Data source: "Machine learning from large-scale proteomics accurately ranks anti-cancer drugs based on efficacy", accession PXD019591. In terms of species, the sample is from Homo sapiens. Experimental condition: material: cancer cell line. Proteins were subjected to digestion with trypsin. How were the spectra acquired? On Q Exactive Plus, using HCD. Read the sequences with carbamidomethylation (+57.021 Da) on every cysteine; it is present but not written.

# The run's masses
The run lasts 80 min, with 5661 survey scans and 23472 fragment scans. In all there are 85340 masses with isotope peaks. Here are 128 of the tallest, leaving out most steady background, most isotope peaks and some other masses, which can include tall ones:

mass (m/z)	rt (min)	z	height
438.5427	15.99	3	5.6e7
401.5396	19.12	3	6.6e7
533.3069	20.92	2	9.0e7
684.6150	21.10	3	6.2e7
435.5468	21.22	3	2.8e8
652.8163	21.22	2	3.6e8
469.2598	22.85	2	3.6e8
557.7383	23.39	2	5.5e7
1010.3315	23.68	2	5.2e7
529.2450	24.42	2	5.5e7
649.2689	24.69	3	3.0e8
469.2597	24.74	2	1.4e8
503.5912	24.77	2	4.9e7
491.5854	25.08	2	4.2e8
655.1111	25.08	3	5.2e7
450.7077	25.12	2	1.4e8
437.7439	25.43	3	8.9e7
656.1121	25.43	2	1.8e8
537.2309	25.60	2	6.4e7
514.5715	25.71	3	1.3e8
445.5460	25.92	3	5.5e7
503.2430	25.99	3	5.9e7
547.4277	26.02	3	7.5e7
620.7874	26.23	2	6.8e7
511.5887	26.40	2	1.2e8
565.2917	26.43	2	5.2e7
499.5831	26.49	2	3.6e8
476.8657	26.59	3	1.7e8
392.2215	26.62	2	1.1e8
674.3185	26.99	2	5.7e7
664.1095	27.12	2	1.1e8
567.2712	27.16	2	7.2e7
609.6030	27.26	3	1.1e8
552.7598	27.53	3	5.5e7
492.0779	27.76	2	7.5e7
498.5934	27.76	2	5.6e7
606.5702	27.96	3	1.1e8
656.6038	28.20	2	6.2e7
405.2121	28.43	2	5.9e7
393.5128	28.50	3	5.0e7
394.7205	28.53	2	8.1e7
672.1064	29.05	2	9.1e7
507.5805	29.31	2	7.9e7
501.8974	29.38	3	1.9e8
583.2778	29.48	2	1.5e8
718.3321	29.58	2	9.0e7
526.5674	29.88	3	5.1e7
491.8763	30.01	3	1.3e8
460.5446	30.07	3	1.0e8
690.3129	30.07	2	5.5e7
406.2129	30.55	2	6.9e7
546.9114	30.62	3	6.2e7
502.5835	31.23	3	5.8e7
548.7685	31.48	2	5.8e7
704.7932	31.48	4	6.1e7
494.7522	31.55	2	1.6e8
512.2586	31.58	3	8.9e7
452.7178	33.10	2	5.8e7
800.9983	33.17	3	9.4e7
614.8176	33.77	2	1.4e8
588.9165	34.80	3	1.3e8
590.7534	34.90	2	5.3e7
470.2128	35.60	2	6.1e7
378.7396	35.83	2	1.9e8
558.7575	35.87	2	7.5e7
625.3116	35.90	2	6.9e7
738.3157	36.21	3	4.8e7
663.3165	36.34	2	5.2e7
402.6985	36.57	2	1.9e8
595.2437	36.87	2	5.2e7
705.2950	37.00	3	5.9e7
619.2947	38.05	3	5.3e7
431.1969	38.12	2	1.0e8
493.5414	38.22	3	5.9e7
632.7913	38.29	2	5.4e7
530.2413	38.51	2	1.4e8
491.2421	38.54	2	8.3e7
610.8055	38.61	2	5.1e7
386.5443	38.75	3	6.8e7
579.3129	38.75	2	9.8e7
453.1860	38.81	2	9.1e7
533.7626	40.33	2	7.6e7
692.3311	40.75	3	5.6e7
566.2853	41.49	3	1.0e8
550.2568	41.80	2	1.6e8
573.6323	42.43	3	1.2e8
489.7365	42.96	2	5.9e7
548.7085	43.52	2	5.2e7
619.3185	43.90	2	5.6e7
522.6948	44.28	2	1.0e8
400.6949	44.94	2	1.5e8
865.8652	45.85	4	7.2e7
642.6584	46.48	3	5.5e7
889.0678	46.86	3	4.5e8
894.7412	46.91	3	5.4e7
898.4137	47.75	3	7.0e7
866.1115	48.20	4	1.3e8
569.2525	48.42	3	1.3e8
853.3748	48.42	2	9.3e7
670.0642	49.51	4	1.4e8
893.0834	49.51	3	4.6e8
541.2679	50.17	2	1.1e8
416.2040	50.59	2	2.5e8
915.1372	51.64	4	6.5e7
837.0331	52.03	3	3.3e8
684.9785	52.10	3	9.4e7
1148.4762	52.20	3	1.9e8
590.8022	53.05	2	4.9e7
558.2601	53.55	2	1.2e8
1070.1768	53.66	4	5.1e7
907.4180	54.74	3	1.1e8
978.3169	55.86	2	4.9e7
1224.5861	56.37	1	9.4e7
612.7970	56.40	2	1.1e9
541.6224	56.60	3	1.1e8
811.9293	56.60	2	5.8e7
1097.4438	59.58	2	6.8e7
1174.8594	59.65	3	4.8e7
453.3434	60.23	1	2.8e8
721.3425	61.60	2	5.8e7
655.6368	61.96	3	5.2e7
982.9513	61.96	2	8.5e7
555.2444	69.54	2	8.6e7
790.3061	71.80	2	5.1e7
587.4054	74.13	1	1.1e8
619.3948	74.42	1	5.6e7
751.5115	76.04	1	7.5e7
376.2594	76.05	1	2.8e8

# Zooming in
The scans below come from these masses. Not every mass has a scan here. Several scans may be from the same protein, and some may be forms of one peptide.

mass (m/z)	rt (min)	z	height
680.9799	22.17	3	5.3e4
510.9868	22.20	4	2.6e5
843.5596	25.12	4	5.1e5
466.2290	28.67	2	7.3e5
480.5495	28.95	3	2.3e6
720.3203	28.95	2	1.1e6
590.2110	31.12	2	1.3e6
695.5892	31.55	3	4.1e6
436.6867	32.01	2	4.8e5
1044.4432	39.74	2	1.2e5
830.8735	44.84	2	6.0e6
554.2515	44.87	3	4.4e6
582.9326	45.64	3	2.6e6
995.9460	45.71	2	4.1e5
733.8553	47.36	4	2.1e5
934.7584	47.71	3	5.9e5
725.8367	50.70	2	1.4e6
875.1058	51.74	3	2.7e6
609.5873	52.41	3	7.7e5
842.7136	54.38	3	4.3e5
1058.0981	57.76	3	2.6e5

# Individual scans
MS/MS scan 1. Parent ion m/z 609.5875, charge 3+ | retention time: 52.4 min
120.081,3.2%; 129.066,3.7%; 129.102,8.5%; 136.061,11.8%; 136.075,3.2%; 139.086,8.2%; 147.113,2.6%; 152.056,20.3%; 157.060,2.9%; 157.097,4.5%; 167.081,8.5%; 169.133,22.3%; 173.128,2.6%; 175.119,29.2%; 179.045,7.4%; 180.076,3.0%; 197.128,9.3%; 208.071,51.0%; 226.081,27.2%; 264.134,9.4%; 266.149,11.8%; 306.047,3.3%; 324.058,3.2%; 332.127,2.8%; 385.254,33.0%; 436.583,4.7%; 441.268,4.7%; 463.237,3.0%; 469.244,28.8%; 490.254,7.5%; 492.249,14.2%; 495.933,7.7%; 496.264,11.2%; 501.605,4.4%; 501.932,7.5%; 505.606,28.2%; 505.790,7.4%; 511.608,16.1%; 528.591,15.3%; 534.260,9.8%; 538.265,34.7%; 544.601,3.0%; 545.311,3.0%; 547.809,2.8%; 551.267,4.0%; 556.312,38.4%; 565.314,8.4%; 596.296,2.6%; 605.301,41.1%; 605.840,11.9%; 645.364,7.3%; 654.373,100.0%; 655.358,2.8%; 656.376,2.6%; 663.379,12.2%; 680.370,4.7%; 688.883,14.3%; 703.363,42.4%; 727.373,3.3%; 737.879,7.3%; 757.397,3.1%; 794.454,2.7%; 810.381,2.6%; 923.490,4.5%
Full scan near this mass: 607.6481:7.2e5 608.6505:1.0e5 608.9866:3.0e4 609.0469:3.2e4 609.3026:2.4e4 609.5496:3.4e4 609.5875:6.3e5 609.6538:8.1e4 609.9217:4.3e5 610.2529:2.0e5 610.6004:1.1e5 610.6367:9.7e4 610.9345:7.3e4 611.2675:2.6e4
Rank 1: S[Phospho]SS[Phospho]PVTELASRS[Phospho]PIR (55%) / SS[Phospho]S[Phospho]PVTELASRS[Phospho]PIR (30%) / S[Phospho]SS[Phospho]PVTELAS[Phospho]RSPIR (10%)
The doubt is over which residue is modified.
Annotated peaks (first sequence):
b2-H3PO4+ 157.060
int PV-CO 169.133
y1+ 175.119
int PV 197.128
b3-H3PO4+ 324.058
y3+ 385.254
y8-H3PO4++ 441.268
y12+++ 469.244
y8++ 490.254
y9-H3PO4++ 505.790
y10-H3PO4++ 556.312
y10-H2O++ 596.296
y10++ 605.301
y12-H3PO4++ 654.373
y12++ 703.363
y13-H3PO4++ 737.879

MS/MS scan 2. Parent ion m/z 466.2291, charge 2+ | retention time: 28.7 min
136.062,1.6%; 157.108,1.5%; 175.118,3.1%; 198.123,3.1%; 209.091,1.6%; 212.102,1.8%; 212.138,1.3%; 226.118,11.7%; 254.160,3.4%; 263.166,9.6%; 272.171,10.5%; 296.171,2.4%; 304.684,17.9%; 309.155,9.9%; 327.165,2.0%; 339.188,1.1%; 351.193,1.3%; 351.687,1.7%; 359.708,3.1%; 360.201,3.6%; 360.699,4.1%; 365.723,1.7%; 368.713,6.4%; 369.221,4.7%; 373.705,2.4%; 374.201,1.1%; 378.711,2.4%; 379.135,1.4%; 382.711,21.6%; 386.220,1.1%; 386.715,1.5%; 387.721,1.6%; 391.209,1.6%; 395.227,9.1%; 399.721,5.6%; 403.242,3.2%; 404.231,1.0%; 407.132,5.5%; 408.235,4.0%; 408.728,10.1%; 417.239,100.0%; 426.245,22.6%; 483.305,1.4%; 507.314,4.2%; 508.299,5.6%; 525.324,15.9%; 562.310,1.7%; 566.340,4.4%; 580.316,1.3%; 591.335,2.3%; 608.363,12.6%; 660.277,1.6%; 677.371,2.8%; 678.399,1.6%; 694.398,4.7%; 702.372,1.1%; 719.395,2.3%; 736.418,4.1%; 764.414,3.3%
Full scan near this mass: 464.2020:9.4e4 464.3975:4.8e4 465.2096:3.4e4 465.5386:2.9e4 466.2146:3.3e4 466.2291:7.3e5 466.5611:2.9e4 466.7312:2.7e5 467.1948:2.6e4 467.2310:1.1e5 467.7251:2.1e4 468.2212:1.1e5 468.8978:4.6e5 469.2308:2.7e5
Rank 1: PQT[Phospho]PRPR (99%)
Annotated peaks:
y1-H2O+ 157.108
y1+ 175.118
a2+ 198.123
b2-NH3+ 209.091
b2+ 226.118
y2-H2O+ 254.160
y4++ 263.166
y2+ 272.171
y5-H3PO4++ 304.684
b3-H3PO4+ 309.155
y6-H3PO4++ 368.713
a3+ 379.135
b3+ 407.132
prec-H3PO4++ 417.239
y4-H2O+ 507.314
y4-NH3+ 508.299
y4+ 525.324
b5-H3PO4+ 562.310
y5-H3PO4+ 608.363
y6-H3PO4+ 736.418

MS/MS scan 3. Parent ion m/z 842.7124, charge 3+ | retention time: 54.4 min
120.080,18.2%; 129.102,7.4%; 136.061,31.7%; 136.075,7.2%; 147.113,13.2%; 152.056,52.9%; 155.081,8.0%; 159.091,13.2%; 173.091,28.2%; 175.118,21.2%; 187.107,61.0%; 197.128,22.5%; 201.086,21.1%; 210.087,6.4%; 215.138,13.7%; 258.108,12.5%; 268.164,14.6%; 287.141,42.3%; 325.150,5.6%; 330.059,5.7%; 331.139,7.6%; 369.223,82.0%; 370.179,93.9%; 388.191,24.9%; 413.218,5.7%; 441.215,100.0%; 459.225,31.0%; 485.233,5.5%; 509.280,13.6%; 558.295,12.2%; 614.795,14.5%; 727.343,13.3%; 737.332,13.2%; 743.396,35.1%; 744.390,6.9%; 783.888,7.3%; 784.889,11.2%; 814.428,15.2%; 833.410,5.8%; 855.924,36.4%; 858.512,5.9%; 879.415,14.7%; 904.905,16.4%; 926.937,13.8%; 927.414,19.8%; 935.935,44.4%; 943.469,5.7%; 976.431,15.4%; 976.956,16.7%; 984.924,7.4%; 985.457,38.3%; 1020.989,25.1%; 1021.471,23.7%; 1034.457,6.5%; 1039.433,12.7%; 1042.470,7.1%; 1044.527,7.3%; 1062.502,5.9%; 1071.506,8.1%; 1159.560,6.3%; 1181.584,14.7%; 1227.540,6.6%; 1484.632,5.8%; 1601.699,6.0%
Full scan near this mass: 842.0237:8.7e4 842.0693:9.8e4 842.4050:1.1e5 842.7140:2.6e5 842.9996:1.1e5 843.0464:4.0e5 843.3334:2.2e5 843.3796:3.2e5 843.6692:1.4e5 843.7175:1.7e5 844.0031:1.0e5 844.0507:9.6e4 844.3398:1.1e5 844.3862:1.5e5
Rank 1: [Acetyl]-MLTAVCGSLGSQHTEAPHAS[Phospho]PPR (99%)
Annotated peaks:
int TA-H2O 155.081
int TA 173.091
y1+ 175.118
int LT-H2O 197.128
int EA 201.086
int LT 215.138
b2+ 287.141
y3+ 369.223
b3-H2O+ 370.179
b3+ 388.191
b4-H2O+ 441.215
b4+ 459.225
y5-H3PO4+ 509.280
b5+ 558.295
y14-H3PO4++ 727.343
y7-H3PO4+ 743.396
y15-H3PO4++ 783.888
y8-H3PO4+ 814.428
y17-H3PO4++ 855.924
y17++ 904.905
y18-H3PO4++ 935.935
y9-H3PO4+ 943.469
y18++ 984.924
y19-H3PO4++ 985.457
y20-H3PO4++ 1020.989
y19++ 1034.457
y10-H3PO4+ 1044.527
y21-H3PO4++ 1071.506
y11-H3PO4+ 1181.584

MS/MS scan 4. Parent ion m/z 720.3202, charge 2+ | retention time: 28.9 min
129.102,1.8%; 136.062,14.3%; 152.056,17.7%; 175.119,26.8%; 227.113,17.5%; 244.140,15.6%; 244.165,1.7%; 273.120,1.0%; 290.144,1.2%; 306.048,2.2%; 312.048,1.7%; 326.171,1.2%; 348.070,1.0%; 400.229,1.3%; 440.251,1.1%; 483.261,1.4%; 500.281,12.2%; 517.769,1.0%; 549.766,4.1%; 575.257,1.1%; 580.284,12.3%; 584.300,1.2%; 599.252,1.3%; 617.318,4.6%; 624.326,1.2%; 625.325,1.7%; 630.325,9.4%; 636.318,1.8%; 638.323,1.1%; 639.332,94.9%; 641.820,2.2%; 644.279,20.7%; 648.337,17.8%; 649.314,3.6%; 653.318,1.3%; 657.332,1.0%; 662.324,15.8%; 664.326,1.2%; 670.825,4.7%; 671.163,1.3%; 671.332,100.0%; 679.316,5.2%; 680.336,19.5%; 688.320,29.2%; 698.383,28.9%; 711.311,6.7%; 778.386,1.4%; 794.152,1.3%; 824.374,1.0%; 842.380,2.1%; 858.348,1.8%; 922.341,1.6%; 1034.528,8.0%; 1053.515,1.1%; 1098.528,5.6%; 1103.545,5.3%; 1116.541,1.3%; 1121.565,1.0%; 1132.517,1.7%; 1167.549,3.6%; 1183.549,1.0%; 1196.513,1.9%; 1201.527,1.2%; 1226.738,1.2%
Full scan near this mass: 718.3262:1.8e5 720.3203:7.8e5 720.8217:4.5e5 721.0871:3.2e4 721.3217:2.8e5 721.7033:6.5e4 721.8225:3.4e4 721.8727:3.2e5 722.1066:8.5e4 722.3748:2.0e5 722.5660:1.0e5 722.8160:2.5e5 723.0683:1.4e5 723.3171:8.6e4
Rank 1: SRPSM[Oxidation]S[Phospho]PTPLDR (98%)
Annotated peaks:
y1+ 175.119
b2-NH3+ 227.113
b2+ 244.140
y2-NH3+ 273.120
y2+ 290.144
int PLD 326.171
y4-NH3+ 483.261
y4+ 500.281
y10-H3PO4++ 549.766
b5+ 575.257
y5-NH3+ 584.300
b6-H3PO4+ 644.279
prec-H3PO4++ 671.332
prec-CH4SO++ 688.320
y6+ 698.383
prec-H2O++ 711.311
b8-H3PO4+ 842.380
b8-H2O+ 922.341
y10-H3PO4+ 1098.528
b11-H3PO4+ 1167.549
b11-CH4SO+ 1201.527

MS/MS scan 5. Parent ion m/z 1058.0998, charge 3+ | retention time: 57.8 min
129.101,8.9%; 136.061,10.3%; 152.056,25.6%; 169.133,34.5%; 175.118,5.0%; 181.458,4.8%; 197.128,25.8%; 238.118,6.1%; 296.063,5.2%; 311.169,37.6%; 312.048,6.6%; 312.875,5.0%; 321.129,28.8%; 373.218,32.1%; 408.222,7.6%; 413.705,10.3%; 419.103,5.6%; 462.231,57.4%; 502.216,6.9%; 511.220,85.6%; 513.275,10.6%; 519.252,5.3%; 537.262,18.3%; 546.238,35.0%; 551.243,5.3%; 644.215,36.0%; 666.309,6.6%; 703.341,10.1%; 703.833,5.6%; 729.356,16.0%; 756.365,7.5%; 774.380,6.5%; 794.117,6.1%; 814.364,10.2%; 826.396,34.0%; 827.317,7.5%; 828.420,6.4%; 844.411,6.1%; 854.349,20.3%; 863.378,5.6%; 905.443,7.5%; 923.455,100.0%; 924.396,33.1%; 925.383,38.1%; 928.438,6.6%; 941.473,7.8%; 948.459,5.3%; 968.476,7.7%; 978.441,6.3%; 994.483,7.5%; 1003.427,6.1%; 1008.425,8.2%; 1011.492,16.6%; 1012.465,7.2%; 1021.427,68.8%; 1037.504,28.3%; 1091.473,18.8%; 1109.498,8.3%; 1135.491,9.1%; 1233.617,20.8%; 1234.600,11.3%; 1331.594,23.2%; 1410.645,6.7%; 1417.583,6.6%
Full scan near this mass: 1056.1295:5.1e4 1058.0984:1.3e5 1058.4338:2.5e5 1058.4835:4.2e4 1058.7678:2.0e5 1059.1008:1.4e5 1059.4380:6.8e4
Rank 1: HGGS[Phospho]PQPLATT[Phospho]PLS[Phospho]QEPVNPPSEAS[Phospho]PTR (75%) / HGGS[Phospho]PQPLAT[Phospho]TPLS[Phospho]QEPVNPPSEAS[Phospho]PTR (15%) / HGGS[Phospho]PQPLAT[Phospho]T[Phospho]PLSQEPVNPPSEAS[Phospho]PTR (5%)
The doubt is over which residue is modified.
Annotated peaks (first sequence):
int PV-CO 169.133
y1+ 175.118
int PV 197.128
int S[Phospho]Q 296.063
int PVN 311.169
b4-H3PO4+ 321.129
y3+ 373.218
int PVNP 408.222
y8-H3PO4++ 413.705
b4+ 419.103
y9-H3PO4++ 462.231
y9-H2O++ 502.216
y9++ 511.220
y5-H3PO4+ 513.275
y10-H3PO4++ 519.252
b6-H3PO4+ 546.238
b6+ 644.215
y12++ 666.309
y7-H3PO4+ 729.356
b8-H3PO4+ 756.365
y8-H3PO4+ 826.396
y7+ 827.317
b8+ 854.349
y9-H3PO4+ 923.455
b9+ 925.383
y9-H2O+ 1003.427
b10-H2O+ 1008.425
y9+ 1021.427
y10-H3PO4+ 1037.504
y12-H3PO4+ 1233.617
y12+ 1331.594
b13+ 1417.583

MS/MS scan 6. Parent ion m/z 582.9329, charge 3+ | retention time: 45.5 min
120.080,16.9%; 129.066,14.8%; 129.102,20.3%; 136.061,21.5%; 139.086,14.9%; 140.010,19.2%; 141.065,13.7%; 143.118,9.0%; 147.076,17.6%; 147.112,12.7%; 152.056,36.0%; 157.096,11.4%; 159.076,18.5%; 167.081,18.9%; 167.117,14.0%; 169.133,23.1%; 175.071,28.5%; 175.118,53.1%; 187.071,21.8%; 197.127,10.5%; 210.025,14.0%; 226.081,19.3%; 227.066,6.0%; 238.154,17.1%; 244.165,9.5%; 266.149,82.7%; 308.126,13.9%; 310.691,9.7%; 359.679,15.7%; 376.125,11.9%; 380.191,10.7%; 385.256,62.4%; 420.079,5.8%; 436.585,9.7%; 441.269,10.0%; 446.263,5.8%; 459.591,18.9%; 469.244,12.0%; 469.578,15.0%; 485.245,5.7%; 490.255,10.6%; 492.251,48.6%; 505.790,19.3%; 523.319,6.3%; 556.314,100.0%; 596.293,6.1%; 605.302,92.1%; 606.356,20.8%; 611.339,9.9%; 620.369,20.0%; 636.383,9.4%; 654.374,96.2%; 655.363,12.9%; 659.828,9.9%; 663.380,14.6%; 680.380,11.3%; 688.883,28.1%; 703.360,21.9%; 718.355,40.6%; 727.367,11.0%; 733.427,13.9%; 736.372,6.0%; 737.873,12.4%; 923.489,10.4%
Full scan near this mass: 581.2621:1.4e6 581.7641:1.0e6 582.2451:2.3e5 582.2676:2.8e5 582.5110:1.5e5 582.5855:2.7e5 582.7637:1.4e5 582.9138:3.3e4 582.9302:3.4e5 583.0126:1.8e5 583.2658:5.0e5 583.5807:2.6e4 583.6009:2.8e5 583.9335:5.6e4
Rank 1: SSS[Phospho]PVTELASRS[Phospho]PIR (85%) / SSS[Phospho]PVTELAS[Phospho]RSPIR (15%)
The doubt is over which residue is modified.
Annotated peaks (first sequence):
a2+ 147.076
b2+ 175.071
y1+ 175.118
y3+ 385.256
y8-H3PO4++ 441.269
y12+++ 469.244
y12+++ isotope 469.578
y8++ 490.255
y9-H3PO4++ 505.790
y10-H3PO4++ 556.314
y10-H2O++ 596.293
y10++ 605.302
int PVTELA 611.339
y12-H3PO4++ 654.374
y12++ 703.360
y13-H3PO4++ 737.873

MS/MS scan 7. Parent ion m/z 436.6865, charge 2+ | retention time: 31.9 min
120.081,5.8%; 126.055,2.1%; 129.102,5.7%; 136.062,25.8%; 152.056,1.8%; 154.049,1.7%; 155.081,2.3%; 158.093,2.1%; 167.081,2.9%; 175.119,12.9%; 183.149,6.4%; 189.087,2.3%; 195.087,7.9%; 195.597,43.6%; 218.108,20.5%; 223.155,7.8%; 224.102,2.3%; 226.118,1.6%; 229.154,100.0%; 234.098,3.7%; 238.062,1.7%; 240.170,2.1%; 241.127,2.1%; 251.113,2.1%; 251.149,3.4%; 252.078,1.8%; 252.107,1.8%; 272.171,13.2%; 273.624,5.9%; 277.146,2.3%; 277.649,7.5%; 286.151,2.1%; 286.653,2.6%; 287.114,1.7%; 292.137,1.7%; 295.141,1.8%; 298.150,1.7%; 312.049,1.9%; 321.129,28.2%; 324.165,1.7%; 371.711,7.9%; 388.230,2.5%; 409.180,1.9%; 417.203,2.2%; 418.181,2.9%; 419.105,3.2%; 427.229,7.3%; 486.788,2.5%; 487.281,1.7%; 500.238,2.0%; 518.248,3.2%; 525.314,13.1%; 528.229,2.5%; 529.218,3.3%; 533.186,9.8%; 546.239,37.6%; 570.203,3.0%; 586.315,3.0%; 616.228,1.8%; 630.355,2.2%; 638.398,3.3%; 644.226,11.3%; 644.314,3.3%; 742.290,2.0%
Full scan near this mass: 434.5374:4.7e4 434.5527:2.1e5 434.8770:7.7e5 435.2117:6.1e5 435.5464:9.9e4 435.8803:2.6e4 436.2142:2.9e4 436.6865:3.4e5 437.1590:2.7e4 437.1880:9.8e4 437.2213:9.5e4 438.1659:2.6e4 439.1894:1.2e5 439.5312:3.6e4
Rank 1: HGGS[Phospho]PQPL (99%)
Annotated peaks:
b2+ 195.087
int PQ 226.118
y2+ 229.154
b3-H2O+ 234.098
b3+ 252.107
b6-H3PO4++ 273.624
b4-H3PO4+ 321.129
b5-H3PO4+ 418.181
b4+ 419.105
b6-H3PO4+ 546.239
b6+ 644.226

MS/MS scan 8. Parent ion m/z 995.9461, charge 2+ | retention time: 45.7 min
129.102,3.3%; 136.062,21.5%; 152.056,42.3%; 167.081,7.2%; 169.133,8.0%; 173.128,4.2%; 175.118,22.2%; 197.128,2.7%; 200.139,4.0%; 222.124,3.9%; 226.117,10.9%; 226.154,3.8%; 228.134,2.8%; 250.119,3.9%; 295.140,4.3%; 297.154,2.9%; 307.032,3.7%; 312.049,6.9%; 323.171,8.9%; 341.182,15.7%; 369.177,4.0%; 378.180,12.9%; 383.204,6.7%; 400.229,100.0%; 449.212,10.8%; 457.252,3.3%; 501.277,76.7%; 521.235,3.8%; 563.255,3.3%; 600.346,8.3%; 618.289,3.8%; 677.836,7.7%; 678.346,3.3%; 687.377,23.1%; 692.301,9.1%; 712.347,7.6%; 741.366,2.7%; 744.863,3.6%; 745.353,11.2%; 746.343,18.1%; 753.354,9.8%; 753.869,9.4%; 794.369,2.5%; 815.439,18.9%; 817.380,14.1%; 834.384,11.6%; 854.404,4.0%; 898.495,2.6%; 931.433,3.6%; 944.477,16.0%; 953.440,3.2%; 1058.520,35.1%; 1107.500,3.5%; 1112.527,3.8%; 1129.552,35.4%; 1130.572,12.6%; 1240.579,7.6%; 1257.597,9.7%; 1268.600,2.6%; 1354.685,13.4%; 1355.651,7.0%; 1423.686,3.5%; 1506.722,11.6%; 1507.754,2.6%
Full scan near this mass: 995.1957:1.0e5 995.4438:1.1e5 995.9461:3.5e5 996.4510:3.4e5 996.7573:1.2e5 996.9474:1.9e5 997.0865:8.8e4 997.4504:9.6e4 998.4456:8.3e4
Rank 1: [Gln->pyro-Glu]-QGSITS[Phospho]PQANEQSVTPQR (95%)
Annotated peaks:
y1+ 175.118
int PQ 226.117
int PQA 297.154
a4+ 341.182
b4+ 369.177
y3-NH3+ 383.204
y3+ 400.229
y4+ 501.277
y5+ 600.346
y12++ 677.836
y6+ 687.377
y13-H3PO4++ 712.347
y7+ 815.439
y17-H2O++ 931.433
y8+ 944.477
y9+ 1058.520
y10-NH3+ 1112.527
y10+ 1129.552
y11-NH3+ 1240.579
y12+ 1354.685
y13-H3PO4+ 1423.686

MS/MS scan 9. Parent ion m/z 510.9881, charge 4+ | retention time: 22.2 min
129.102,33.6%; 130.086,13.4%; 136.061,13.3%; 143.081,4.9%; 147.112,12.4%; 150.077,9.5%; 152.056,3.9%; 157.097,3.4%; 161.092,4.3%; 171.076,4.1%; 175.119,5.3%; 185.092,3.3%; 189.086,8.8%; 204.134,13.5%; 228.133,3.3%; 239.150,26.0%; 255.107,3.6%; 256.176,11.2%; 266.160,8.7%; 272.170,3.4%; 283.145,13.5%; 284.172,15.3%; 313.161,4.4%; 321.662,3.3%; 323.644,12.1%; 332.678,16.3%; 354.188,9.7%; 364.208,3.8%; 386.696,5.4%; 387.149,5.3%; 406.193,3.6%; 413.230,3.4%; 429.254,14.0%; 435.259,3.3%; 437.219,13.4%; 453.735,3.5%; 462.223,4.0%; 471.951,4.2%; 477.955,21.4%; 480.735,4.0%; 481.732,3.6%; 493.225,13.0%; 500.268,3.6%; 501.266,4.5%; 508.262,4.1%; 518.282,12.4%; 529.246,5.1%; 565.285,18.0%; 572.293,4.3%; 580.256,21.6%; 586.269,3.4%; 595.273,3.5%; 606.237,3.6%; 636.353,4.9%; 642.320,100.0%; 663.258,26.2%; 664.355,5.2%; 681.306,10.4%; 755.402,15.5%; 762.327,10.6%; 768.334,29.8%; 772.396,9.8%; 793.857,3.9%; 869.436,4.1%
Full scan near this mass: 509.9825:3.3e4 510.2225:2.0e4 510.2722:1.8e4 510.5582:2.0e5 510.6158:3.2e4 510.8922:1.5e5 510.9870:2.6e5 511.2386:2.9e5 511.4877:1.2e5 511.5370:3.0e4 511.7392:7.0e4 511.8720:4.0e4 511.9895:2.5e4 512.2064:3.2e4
Rank 1: VRPSSDLNNSTGQS[Phospho]PHHK (95%)
Annotated peaks:
y1-H2O+ 129.102
y1-NH3+ 130.086
y1+ 147.112
b2-NH3+ 239.150
b2+ 256.176
y2-H2O+ 266.160
y2+ 284.172
b6++ 321.662
y7-H3PO4++ 386.696
int PSSD 387.149
y8-H3PO4++ 437.219
y9-H3PO4++ 480.735
y4-H2O+ 500.268
y4+ 518.282
b6+ 642.320
b7+ 755.402
b14++ 762.327
b8+ 869.436

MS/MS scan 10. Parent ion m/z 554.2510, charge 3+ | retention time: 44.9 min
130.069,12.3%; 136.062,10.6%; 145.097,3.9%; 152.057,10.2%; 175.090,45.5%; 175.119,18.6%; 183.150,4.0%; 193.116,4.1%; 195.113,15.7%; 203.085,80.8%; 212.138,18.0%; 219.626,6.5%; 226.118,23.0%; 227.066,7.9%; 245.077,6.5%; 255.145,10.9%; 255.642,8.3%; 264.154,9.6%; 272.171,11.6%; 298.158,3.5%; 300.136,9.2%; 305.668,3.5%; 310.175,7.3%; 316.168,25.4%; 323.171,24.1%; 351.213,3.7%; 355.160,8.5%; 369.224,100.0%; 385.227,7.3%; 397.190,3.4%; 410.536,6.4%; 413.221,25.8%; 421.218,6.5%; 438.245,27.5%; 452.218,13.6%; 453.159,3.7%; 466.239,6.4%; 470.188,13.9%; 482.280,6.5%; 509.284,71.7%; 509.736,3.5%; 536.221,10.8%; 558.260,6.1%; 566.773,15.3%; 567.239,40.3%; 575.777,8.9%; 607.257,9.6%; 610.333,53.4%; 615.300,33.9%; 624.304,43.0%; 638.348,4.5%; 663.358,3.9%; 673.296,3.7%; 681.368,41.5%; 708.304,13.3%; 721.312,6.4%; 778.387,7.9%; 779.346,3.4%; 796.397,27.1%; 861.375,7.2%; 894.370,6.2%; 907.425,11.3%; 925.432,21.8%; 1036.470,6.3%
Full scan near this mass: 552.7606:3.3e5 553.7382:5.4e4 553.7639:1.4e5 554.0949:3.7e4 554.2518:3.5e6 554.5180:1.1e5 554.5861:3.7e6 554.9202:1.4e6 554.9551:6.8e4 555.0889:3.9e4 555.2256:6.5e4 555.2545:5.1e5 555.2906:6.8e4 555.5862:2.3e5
Rank 1: MALPPQEDATAS[Phospho]PPR (99%)
Annotated peaks:
a2+ 175.090
y1+ 175.119
int PP 195.113
b2+ 203.085
y4-H3PO4++ 219.626
int PQ 226.118
int ED-H2O 227.066
int ED 245.077
y2-NH3+ 255.145
y2+ 272.171
b3-H2O+ 298.158
y6-H3PO4++ 305.668
b3+ 316.168
int PPQ 323.171
y3-H2O+ 351.213
int PQE 355.160
y3+ 369.224
a4+ 385.227
b4+ 413.221
y4-H3PO4+ 438.245
int PQED 470.188
y5-H3PO4+ 509.284
y4+ 536.221
y10-H2O++ 567.239
y11-H3PO4++ 575.777
y5+ 607.257
y6-H3PO4+ 610.333
y12-H3PO4++ 624.304
y12++ 673.296
y7-H3PO4+ 681.368
y6+ 708.304
y13-NH3++ 721.312
y7+ 779.346
y8-H3PO4+ 796.397
y8+ 894.370
y9-H3PO4+ 925.432
b10-H2O+ 1036.470

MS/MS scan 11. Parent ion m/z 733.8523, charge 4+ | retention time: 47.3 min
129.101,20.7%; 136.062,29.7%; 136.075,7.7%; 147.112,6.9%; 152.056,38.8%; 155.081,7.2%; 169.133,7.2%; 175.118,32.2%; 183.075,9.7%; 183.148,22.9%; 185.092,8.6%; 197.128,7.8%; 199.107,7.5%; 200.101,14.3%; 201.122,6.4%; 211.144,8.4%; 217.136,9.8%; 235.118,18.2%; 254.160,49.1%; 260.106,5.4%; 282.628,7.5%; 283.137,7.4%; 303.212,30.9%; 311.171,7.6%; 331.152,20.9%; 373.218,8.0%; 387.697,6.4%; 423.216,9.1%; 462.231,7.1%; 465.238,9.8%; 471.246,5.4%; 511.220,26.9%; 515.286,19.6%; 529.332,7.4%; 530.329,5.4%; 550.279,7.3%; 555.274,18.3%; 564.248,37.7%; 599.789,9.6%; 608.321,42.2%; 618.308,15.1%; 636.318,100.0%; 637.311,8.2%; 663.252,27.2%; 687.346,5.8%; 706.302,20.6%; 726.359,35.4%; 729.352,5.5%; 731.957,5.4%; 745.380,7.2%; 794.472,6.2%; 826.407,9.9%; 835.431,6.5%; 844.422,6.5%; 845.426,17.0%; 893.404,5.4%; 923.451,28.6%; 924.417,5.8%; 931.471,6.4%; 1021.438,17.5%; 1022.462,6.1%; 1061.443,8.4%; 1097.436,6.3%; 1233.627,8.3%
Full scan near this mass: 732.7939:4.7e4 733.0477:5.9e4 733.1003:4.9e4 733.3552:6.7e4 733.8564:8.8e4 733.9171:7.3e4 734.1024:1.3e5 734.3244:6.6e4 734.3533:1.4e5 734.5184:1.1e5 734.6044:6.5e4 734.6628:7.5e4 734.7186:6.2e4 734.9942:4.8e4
Rank 1: HGGSPQPLATTPLSQEPVNPPSEAS[Phospho]PTR (70%) / HGGSPQPLATTPLSQEPVNPPS[Phospho]EASPTR (15%)
The doubt is over which residue is modified.
Annotated peaks (first sequence):
y1+ 175.118
b6++ 282.628
int PVN 311.171
b7++ 331.152
y3+ 373.218
b8++ 387.697
b9++ 423.216
y9-H3PO4++ 462.231
y9++ 511.220
int PLSQE 555.274
b6+ 564.248
prec-H2O++++ 729.352
y8-H3PO4+ 826.407
b9+ 845.426
y9-H3PO4+ 923.451
y9+ 1021.438
y12-H3PO4+ 1233.627

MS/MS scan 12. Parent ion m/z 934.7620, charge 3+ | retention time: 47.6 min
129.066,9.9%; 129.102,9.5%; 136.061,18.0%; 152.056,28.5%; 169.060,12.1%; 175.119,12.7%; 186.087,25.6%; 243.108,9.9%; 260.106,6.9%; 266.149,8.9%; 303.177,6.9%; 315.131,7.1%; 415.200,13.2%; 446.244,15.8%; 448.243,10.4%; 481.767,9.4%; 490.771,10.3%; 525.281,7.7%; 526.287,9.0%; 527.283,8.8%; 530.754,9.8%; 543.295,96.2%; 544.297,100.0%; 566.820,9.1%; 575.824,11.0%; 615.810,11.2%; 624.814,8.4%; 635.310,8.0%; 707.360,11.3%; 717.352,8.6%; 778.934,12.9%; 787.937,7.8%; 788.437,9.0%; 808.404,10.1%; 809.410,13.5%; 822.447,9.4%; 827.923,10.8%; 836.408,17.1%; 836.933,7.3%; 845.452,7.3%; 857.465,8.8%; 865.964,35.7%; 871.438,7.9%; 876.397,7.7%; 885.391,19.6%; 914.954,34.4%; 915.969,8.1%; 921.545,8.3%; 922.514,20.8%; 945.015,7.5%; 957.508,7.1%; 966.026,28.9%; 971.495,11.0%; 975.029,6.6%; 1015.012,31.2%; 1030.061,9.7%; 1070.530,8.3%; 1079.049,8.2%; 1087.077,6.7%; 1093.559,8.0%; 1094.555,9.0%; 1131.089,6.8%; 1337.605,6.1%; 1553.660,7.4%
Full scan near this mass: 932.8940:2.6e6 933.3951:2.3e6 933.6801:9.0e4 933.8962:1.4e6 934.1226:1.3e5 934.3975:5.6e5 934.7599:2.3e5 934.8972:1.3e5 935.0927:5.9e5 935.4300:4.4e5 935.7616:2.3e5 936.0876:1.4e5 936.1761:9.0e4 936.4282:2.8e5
Rank 1: AGMSSNQSISS[Phospho]PVLDAVPRT[Phospho]PSRER (55%) / AGMSSNQSISS[Phospho]PVLDAVPRTPS[Phospho]RER (35%)
The doubt is over which residue is modified.
Annotated peaks (first sequence):
b2+ 129.066
y1+ 175.119
b3+ 260.106
y8-H3PO4++ 490.771
y8-H2O++ 530.754
y10-H3PO4++ 575.824
y10-H2O++ 615.810
y10++ 624.814
y14-H3PO4++ 787.937
y14-H3PO4++ isotope 788.437
y14-H2O++ 827.923
y14++ 836.933
y15-H3PO4++ 871.438
y16-H3PO4++ 914.954
y17-H3PO4++ 971.495
y18-H3PO4++ 1015.012
y19-H3PO4++ 1079.049
y23++ 1337.605

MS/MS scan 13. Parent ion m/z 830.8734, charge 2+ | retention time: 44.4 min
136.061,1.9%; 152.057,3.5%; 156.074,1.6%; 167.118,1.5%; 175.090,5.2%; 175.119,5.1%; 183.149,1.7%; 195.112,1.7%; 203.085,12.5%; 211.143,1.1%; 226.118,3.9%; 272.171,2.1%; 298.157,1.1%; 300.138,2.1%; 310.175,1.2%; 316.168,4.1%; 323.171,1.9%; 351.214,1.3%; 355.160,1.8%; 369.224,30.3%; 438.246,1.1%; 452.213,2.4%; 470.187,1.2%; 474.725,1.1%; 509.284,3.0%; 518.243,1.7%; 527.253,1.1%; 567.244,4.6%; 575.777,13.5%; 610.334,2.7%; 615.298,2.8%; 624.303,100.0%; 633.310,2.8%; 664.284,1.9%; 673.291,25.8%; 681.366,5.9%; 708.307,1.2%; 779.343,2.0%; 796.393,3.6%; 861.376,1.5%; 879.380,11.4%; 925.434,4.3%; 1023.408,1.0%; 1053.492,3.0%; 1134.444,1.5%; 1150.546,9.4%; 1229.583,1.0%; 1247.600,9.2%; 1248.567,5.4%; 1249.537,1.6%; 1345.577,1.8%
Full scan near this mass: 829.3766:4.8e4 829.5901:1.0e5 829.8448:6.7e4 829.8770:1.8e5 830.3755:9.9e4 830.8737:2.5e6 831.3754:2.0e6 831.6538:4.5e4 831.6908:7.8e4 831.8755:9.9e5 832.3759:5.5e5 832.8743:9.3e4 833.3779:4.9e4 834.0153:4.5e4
Same neutral mass as scan 10, at another charge. Recurring here: that scan's b2+, b3+, y1+, y2+, y3+, y6+, y7+ and y12++.
Rank 1: MALPPQEDATAS[Phospho]PPR (99%)
Annotated peaks:
int PP-CO 167.118
a2+ 175.090
y1+ 175.119
int LP-CO 183.149
int PP 195.112
b2+ 203.085
int LP 211.143
int PQ 226.118
y2+ 272.171
b3-H2O+ 298.157
b3+ 316.168
int PPQ 323.171
y3-H2O+ 351.214
int PQE 355.160
y3+ 369.224
y4-H3PO4+ 438.246
int PPQE 452.213
int PQED 470.187
y5-H3PO4+ 509.284
y10-H3PO4++ 527.253
int PPQED 567.244
y11-H3PO4++ 575.777
y6-H3PO4+ 610.334
y12-H3PO4++ 624.303
y12-H2O++ 664.284
y12++ 673.291
y7-H3PO4+ 681.366
y6+ 708.307
y7+ 779.343
y8-H3PO4+ 796.393
y9-H3PO4+ 925.434
y9+ 1023.408
y10-H3PO4+ 1053.492
y10-NH3+ 1134.444
y11-H3PO4+ 1150.546
y12-H3PO4+ 1247.600
y12+ 1345.577

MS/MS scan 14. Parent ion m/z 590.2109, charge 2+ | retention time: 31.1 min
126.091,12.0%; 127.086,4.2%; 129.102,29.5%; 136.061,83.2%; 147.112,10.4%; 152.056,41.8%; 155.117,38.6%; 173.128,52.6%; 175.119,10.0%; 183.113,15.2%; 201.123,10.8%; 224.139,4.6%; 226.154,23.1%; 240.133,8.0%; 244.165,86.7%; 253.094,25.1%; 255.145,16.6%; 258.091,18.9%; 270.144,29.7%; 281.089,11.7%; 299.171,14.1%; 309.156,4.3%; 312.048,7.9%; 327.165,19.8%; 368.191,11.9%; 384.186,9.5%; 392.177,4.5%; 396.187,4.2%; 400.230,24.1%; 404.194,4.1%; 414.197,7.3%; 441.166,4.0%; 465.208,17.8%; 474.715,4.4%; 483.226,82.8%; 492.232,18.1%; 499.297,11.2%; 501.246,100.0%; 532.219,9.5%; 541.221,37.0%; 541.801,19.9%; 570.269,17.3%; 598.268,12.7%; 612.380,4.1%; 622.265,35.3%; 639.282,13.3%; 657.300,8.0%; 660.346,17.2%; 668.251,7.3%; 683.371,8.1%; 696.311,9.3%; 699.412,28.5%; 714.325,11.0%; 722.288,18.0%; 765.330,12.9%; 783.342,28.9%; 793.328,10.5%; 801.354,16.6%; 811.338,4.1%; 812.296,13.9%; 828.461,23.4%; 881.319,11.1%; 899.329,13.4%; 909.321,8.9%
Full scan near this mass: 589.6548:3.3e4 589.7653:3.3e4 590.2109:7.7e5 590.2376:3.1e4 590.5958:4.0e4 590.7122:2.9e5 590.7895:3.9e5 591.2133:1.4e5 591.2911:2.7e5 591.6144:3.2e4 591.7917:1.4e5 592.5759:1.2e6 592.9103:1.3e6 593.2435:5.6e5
Rank 1: S[Phospho]LSGSS[Phospho]PCPK (99%)
Annotated peaks:
y1-H2O+ 129.102
y1+ 147.112
b2-H3PO4+ 183.113
y2-H2O+ 226.154
y2+ 244.165
a2+ 253.094
b3-H3PO4+ 270.144
b2+ 281.089
b4-H3PO4+ 327.165
y3+ 404.194
b5-H3PO4+ 414.197
y8-H2O++ 441.166
y4+ 501.246
prec-H3PO4++ 541.221
y5-H3PO4+ 570.269
y6-H3PO4+ 657.300
y5+ 668.251
y7-H3PO4+ 714.325
y8-H3PO4+ 801.354
y7+ 812.296
y8-H2O+ 881.319
y8+ 899.329

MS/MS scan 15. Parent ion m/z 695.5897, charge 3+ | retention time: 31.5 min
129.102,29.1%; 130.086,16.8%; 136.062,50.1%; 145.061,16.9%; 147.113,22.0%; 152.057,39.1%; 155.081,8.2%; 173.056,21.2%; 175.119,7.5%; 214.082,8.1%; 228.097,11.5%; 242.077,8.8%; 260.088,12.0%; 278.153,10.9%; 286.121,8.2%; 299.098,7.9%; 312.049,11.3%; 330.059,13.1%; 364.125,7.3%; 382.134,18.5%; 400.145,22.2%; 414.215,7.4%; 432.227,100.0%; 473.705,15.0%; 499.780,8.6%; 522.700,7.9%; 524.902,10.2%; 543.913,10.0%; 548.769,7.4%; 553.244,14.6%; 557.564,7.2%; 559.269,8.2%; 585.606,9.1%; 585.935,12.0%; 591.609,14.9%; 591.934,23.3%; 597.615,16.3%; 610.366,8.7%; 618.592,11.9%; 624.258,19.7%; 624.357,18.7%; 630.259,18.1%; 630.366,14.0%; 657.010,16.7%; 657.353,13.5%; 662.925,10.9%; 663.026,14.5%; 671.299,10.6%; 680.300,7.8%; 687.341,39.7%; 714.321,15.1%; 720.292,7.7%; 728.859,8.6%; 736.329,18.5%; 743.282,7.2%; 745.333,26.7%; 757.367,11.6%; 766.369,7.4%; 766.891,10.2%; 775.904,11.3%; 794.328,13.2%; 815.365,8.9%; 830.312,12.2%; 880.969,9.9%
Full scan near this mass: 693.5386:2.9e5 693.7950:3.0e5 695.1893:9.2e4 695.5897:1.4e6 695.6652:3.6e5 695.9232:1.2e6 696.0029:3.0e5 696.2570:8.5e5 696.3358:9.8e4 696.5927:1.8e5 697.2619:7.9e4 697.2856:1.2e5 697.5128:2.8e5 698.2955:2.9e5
Rank 1: DGSGT[Phospho]PSRHS[Phospho]LSGSS[Phospho]PGMK (45%) / DGSGT[Phospho]PS[Phospho]RHSLSGSS[Phospho]PGMK (15%) / DGS[Phospho]GTPSRHS[Phospho]LSGSS[Phospho]PGMK (10%) / DGSGT[Phospho]PSRHS[Phospho]LSGS[Phospho]SPGMK (10%)
The doubt is over which residue is modified.
Annotated peaks (first sequence):
y1-H2O+ 129.102
y1-NH3+ 130.086
a2+ 145.061
y1+ 147.113
b2+ 173.056
b3-H2O+ 242.077
b3+ 260.088
y2+ 278.153
int PGM 286.121
b4-H2O+ 299.098
b5-H3PO4+ 400.145
y4-H2O+ 414.215
y4+ 432.227
b10-H3PO4++ 522.700
prec-H3PO4+++ 662.925
y7+ 743.282
y14-H3PO4++ 745.333
y14++ 794.328
y8+ 830.312

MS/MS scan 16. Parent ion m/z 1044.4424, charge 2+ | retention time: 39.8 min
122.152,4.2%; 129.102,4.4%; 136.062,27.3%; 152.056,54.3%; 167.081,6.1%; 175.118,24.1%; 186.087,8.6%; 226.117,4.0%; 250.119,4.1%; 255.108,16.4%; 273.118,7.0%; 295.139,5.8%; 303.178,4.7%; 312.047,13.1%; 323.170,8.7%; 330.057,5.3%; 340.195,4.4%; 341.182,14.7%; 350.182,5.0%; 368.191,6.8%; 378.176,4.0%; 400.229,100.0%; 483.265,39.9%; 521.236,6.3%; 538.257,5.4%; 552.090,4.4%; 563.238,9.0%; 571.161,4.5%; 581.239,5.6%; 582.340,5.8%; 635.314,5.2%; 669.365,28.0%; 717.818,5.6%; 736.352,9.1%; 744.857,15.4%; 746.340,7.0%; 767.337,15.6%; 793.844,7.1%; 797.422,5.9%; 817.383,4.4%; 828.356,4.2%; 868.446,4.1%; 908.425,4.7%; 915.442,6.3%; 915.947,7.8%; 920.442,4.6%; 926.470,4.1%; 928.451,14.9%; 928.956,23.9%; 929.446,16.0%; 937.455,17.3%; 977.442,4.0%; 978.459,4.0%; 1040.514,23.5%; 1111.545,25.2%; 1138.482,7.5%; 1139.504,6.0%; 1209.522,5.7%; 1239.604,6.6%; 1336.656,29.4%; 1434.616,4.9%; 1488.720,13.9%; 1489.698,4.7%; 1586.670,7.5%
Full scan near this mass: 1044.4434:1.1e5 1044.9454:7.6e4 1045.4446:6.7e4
Rank 1: QGSITS[Phospho]PQANEQSVT[Phospho]PQR (75%) / QGSIT[Phospho]SPQANEQSVT[Phospho]PQR (15%) / QGS[Phospho]ITSPQANEQSVT[Phospho]PQR (5%)
The doubt is over which residue is modified.
Annotated peaks (first sequence):
y1+ 175.118
b2+ 186.087
int PQ 226.117
b3-H2O+ 255.108
b3+ 273.118
y2+ 303.178
b4-H2O+ 368.191
y3+ 400.229
y4-H3PO4+ 483.265
y4-H2O+ 563.238
y4+ 581.239
y5-H3PO4+ 582.340
y6-H3PO4+ 669.365
y12++ 717.818
y6+ 767.337
y7-H3PO4+ 797.422
y8-H3PO4+ 926.470
y9-H3PO4+ 1040.514
y10-H3PO4+ 1111.545
y9+ 1138.482
y10+ 1209.522
y11-H3PO4+ 1239.604
y12-H3PO4+ 1336.656
y12+ 1434.616

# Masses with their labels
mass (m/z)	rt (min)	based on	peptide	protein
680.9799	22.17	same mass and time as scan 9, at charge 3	VRPSSDLNNSTGQS[Phospho]PHHK	MARK3
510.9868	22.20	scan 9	VRPSSDLNNSTGQS[Phospho]PHHK	MARK3
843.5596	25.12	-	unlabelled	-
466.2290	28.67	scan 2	PQT[Phospho]PRPR	SRRM2
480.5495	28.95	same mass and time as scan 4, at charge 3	SRPSM[Oxidation]S[Phospho]PTPLDR	SRRM2
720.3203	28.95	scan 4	SRPSM[Oxidation]S[Phospho]PTPLDR	SRRM2
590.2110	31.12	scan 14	S[Phospho]LSGSS[Phospho]PCPK	SRRM2
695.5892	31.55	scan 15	DGSGT[Phospho]PSRHS[Phospho]LSGSS[Phospho]PGMK (site uncertain)	SRRM2
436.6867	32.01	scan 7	HGGS[Phospho]PQPL	SRRM2
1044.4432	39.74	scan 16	QGSITS[Phospho]PQANEQSVT[Phospho]PQR (site uncertain)	SRRM2
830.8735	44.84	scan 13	MALPPQEDATAS[Phospho]PPR	SRRM2
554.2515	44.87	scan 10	MALPPQEDATAS[Phospho]PPR	SRRM2
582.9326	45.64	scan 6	SSS[Phospho]PVTELASRS[Phospho]PIR (site uncertain)	SRRM2
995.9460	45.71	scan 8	[Gln->pyro-Glu]-QGSITS[Phospho]PQANEQSVTPQR	SRRM2
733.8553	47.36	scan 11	HGGSPQPLATTPLSQEPVNPPSEAS[Phospho]PTR (site uncertain)	SRRM2
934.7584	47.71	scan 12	AGMSSNQSISS[Phospho]PVLDAVPRT[Phospho]PSRER (site uncertain)	SRRM2
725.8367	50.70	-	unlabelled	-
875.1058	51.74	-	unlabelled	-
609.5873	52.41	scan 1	S[Phospho]SS[Phospho]PVTELASRS[Phospho]PIR (site uncertain)	SRRM2
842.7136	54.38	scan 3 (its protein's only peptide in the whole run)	[Acetyl]-MLTAVCGSLGSQHTEAPHAS[Phospho]PPR	SP6 (rests on one peptide)
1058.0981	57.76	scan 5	HGGS[Phospho]PQPLATT[Phospho]PLS[Phospho]QEPVNPPSEAS[Phospho]PTR (site uncertain)	SRRM2

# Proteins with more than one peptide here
- Scans 1, 2, 4, 5, 6, 7, 8, 10, 11, 12, 13, 14, 15 and 16: 10 peptides of Serine/arginine repetitive matrix protein 2 (SRRM2, Q9UQ35). These scans cover residues 374-401, 778-787, 852-869, 1101-1115, 1168-1182, 1394-1418, 1449-1467, 1490-1496 and 2118-2129 of its 2752 residues.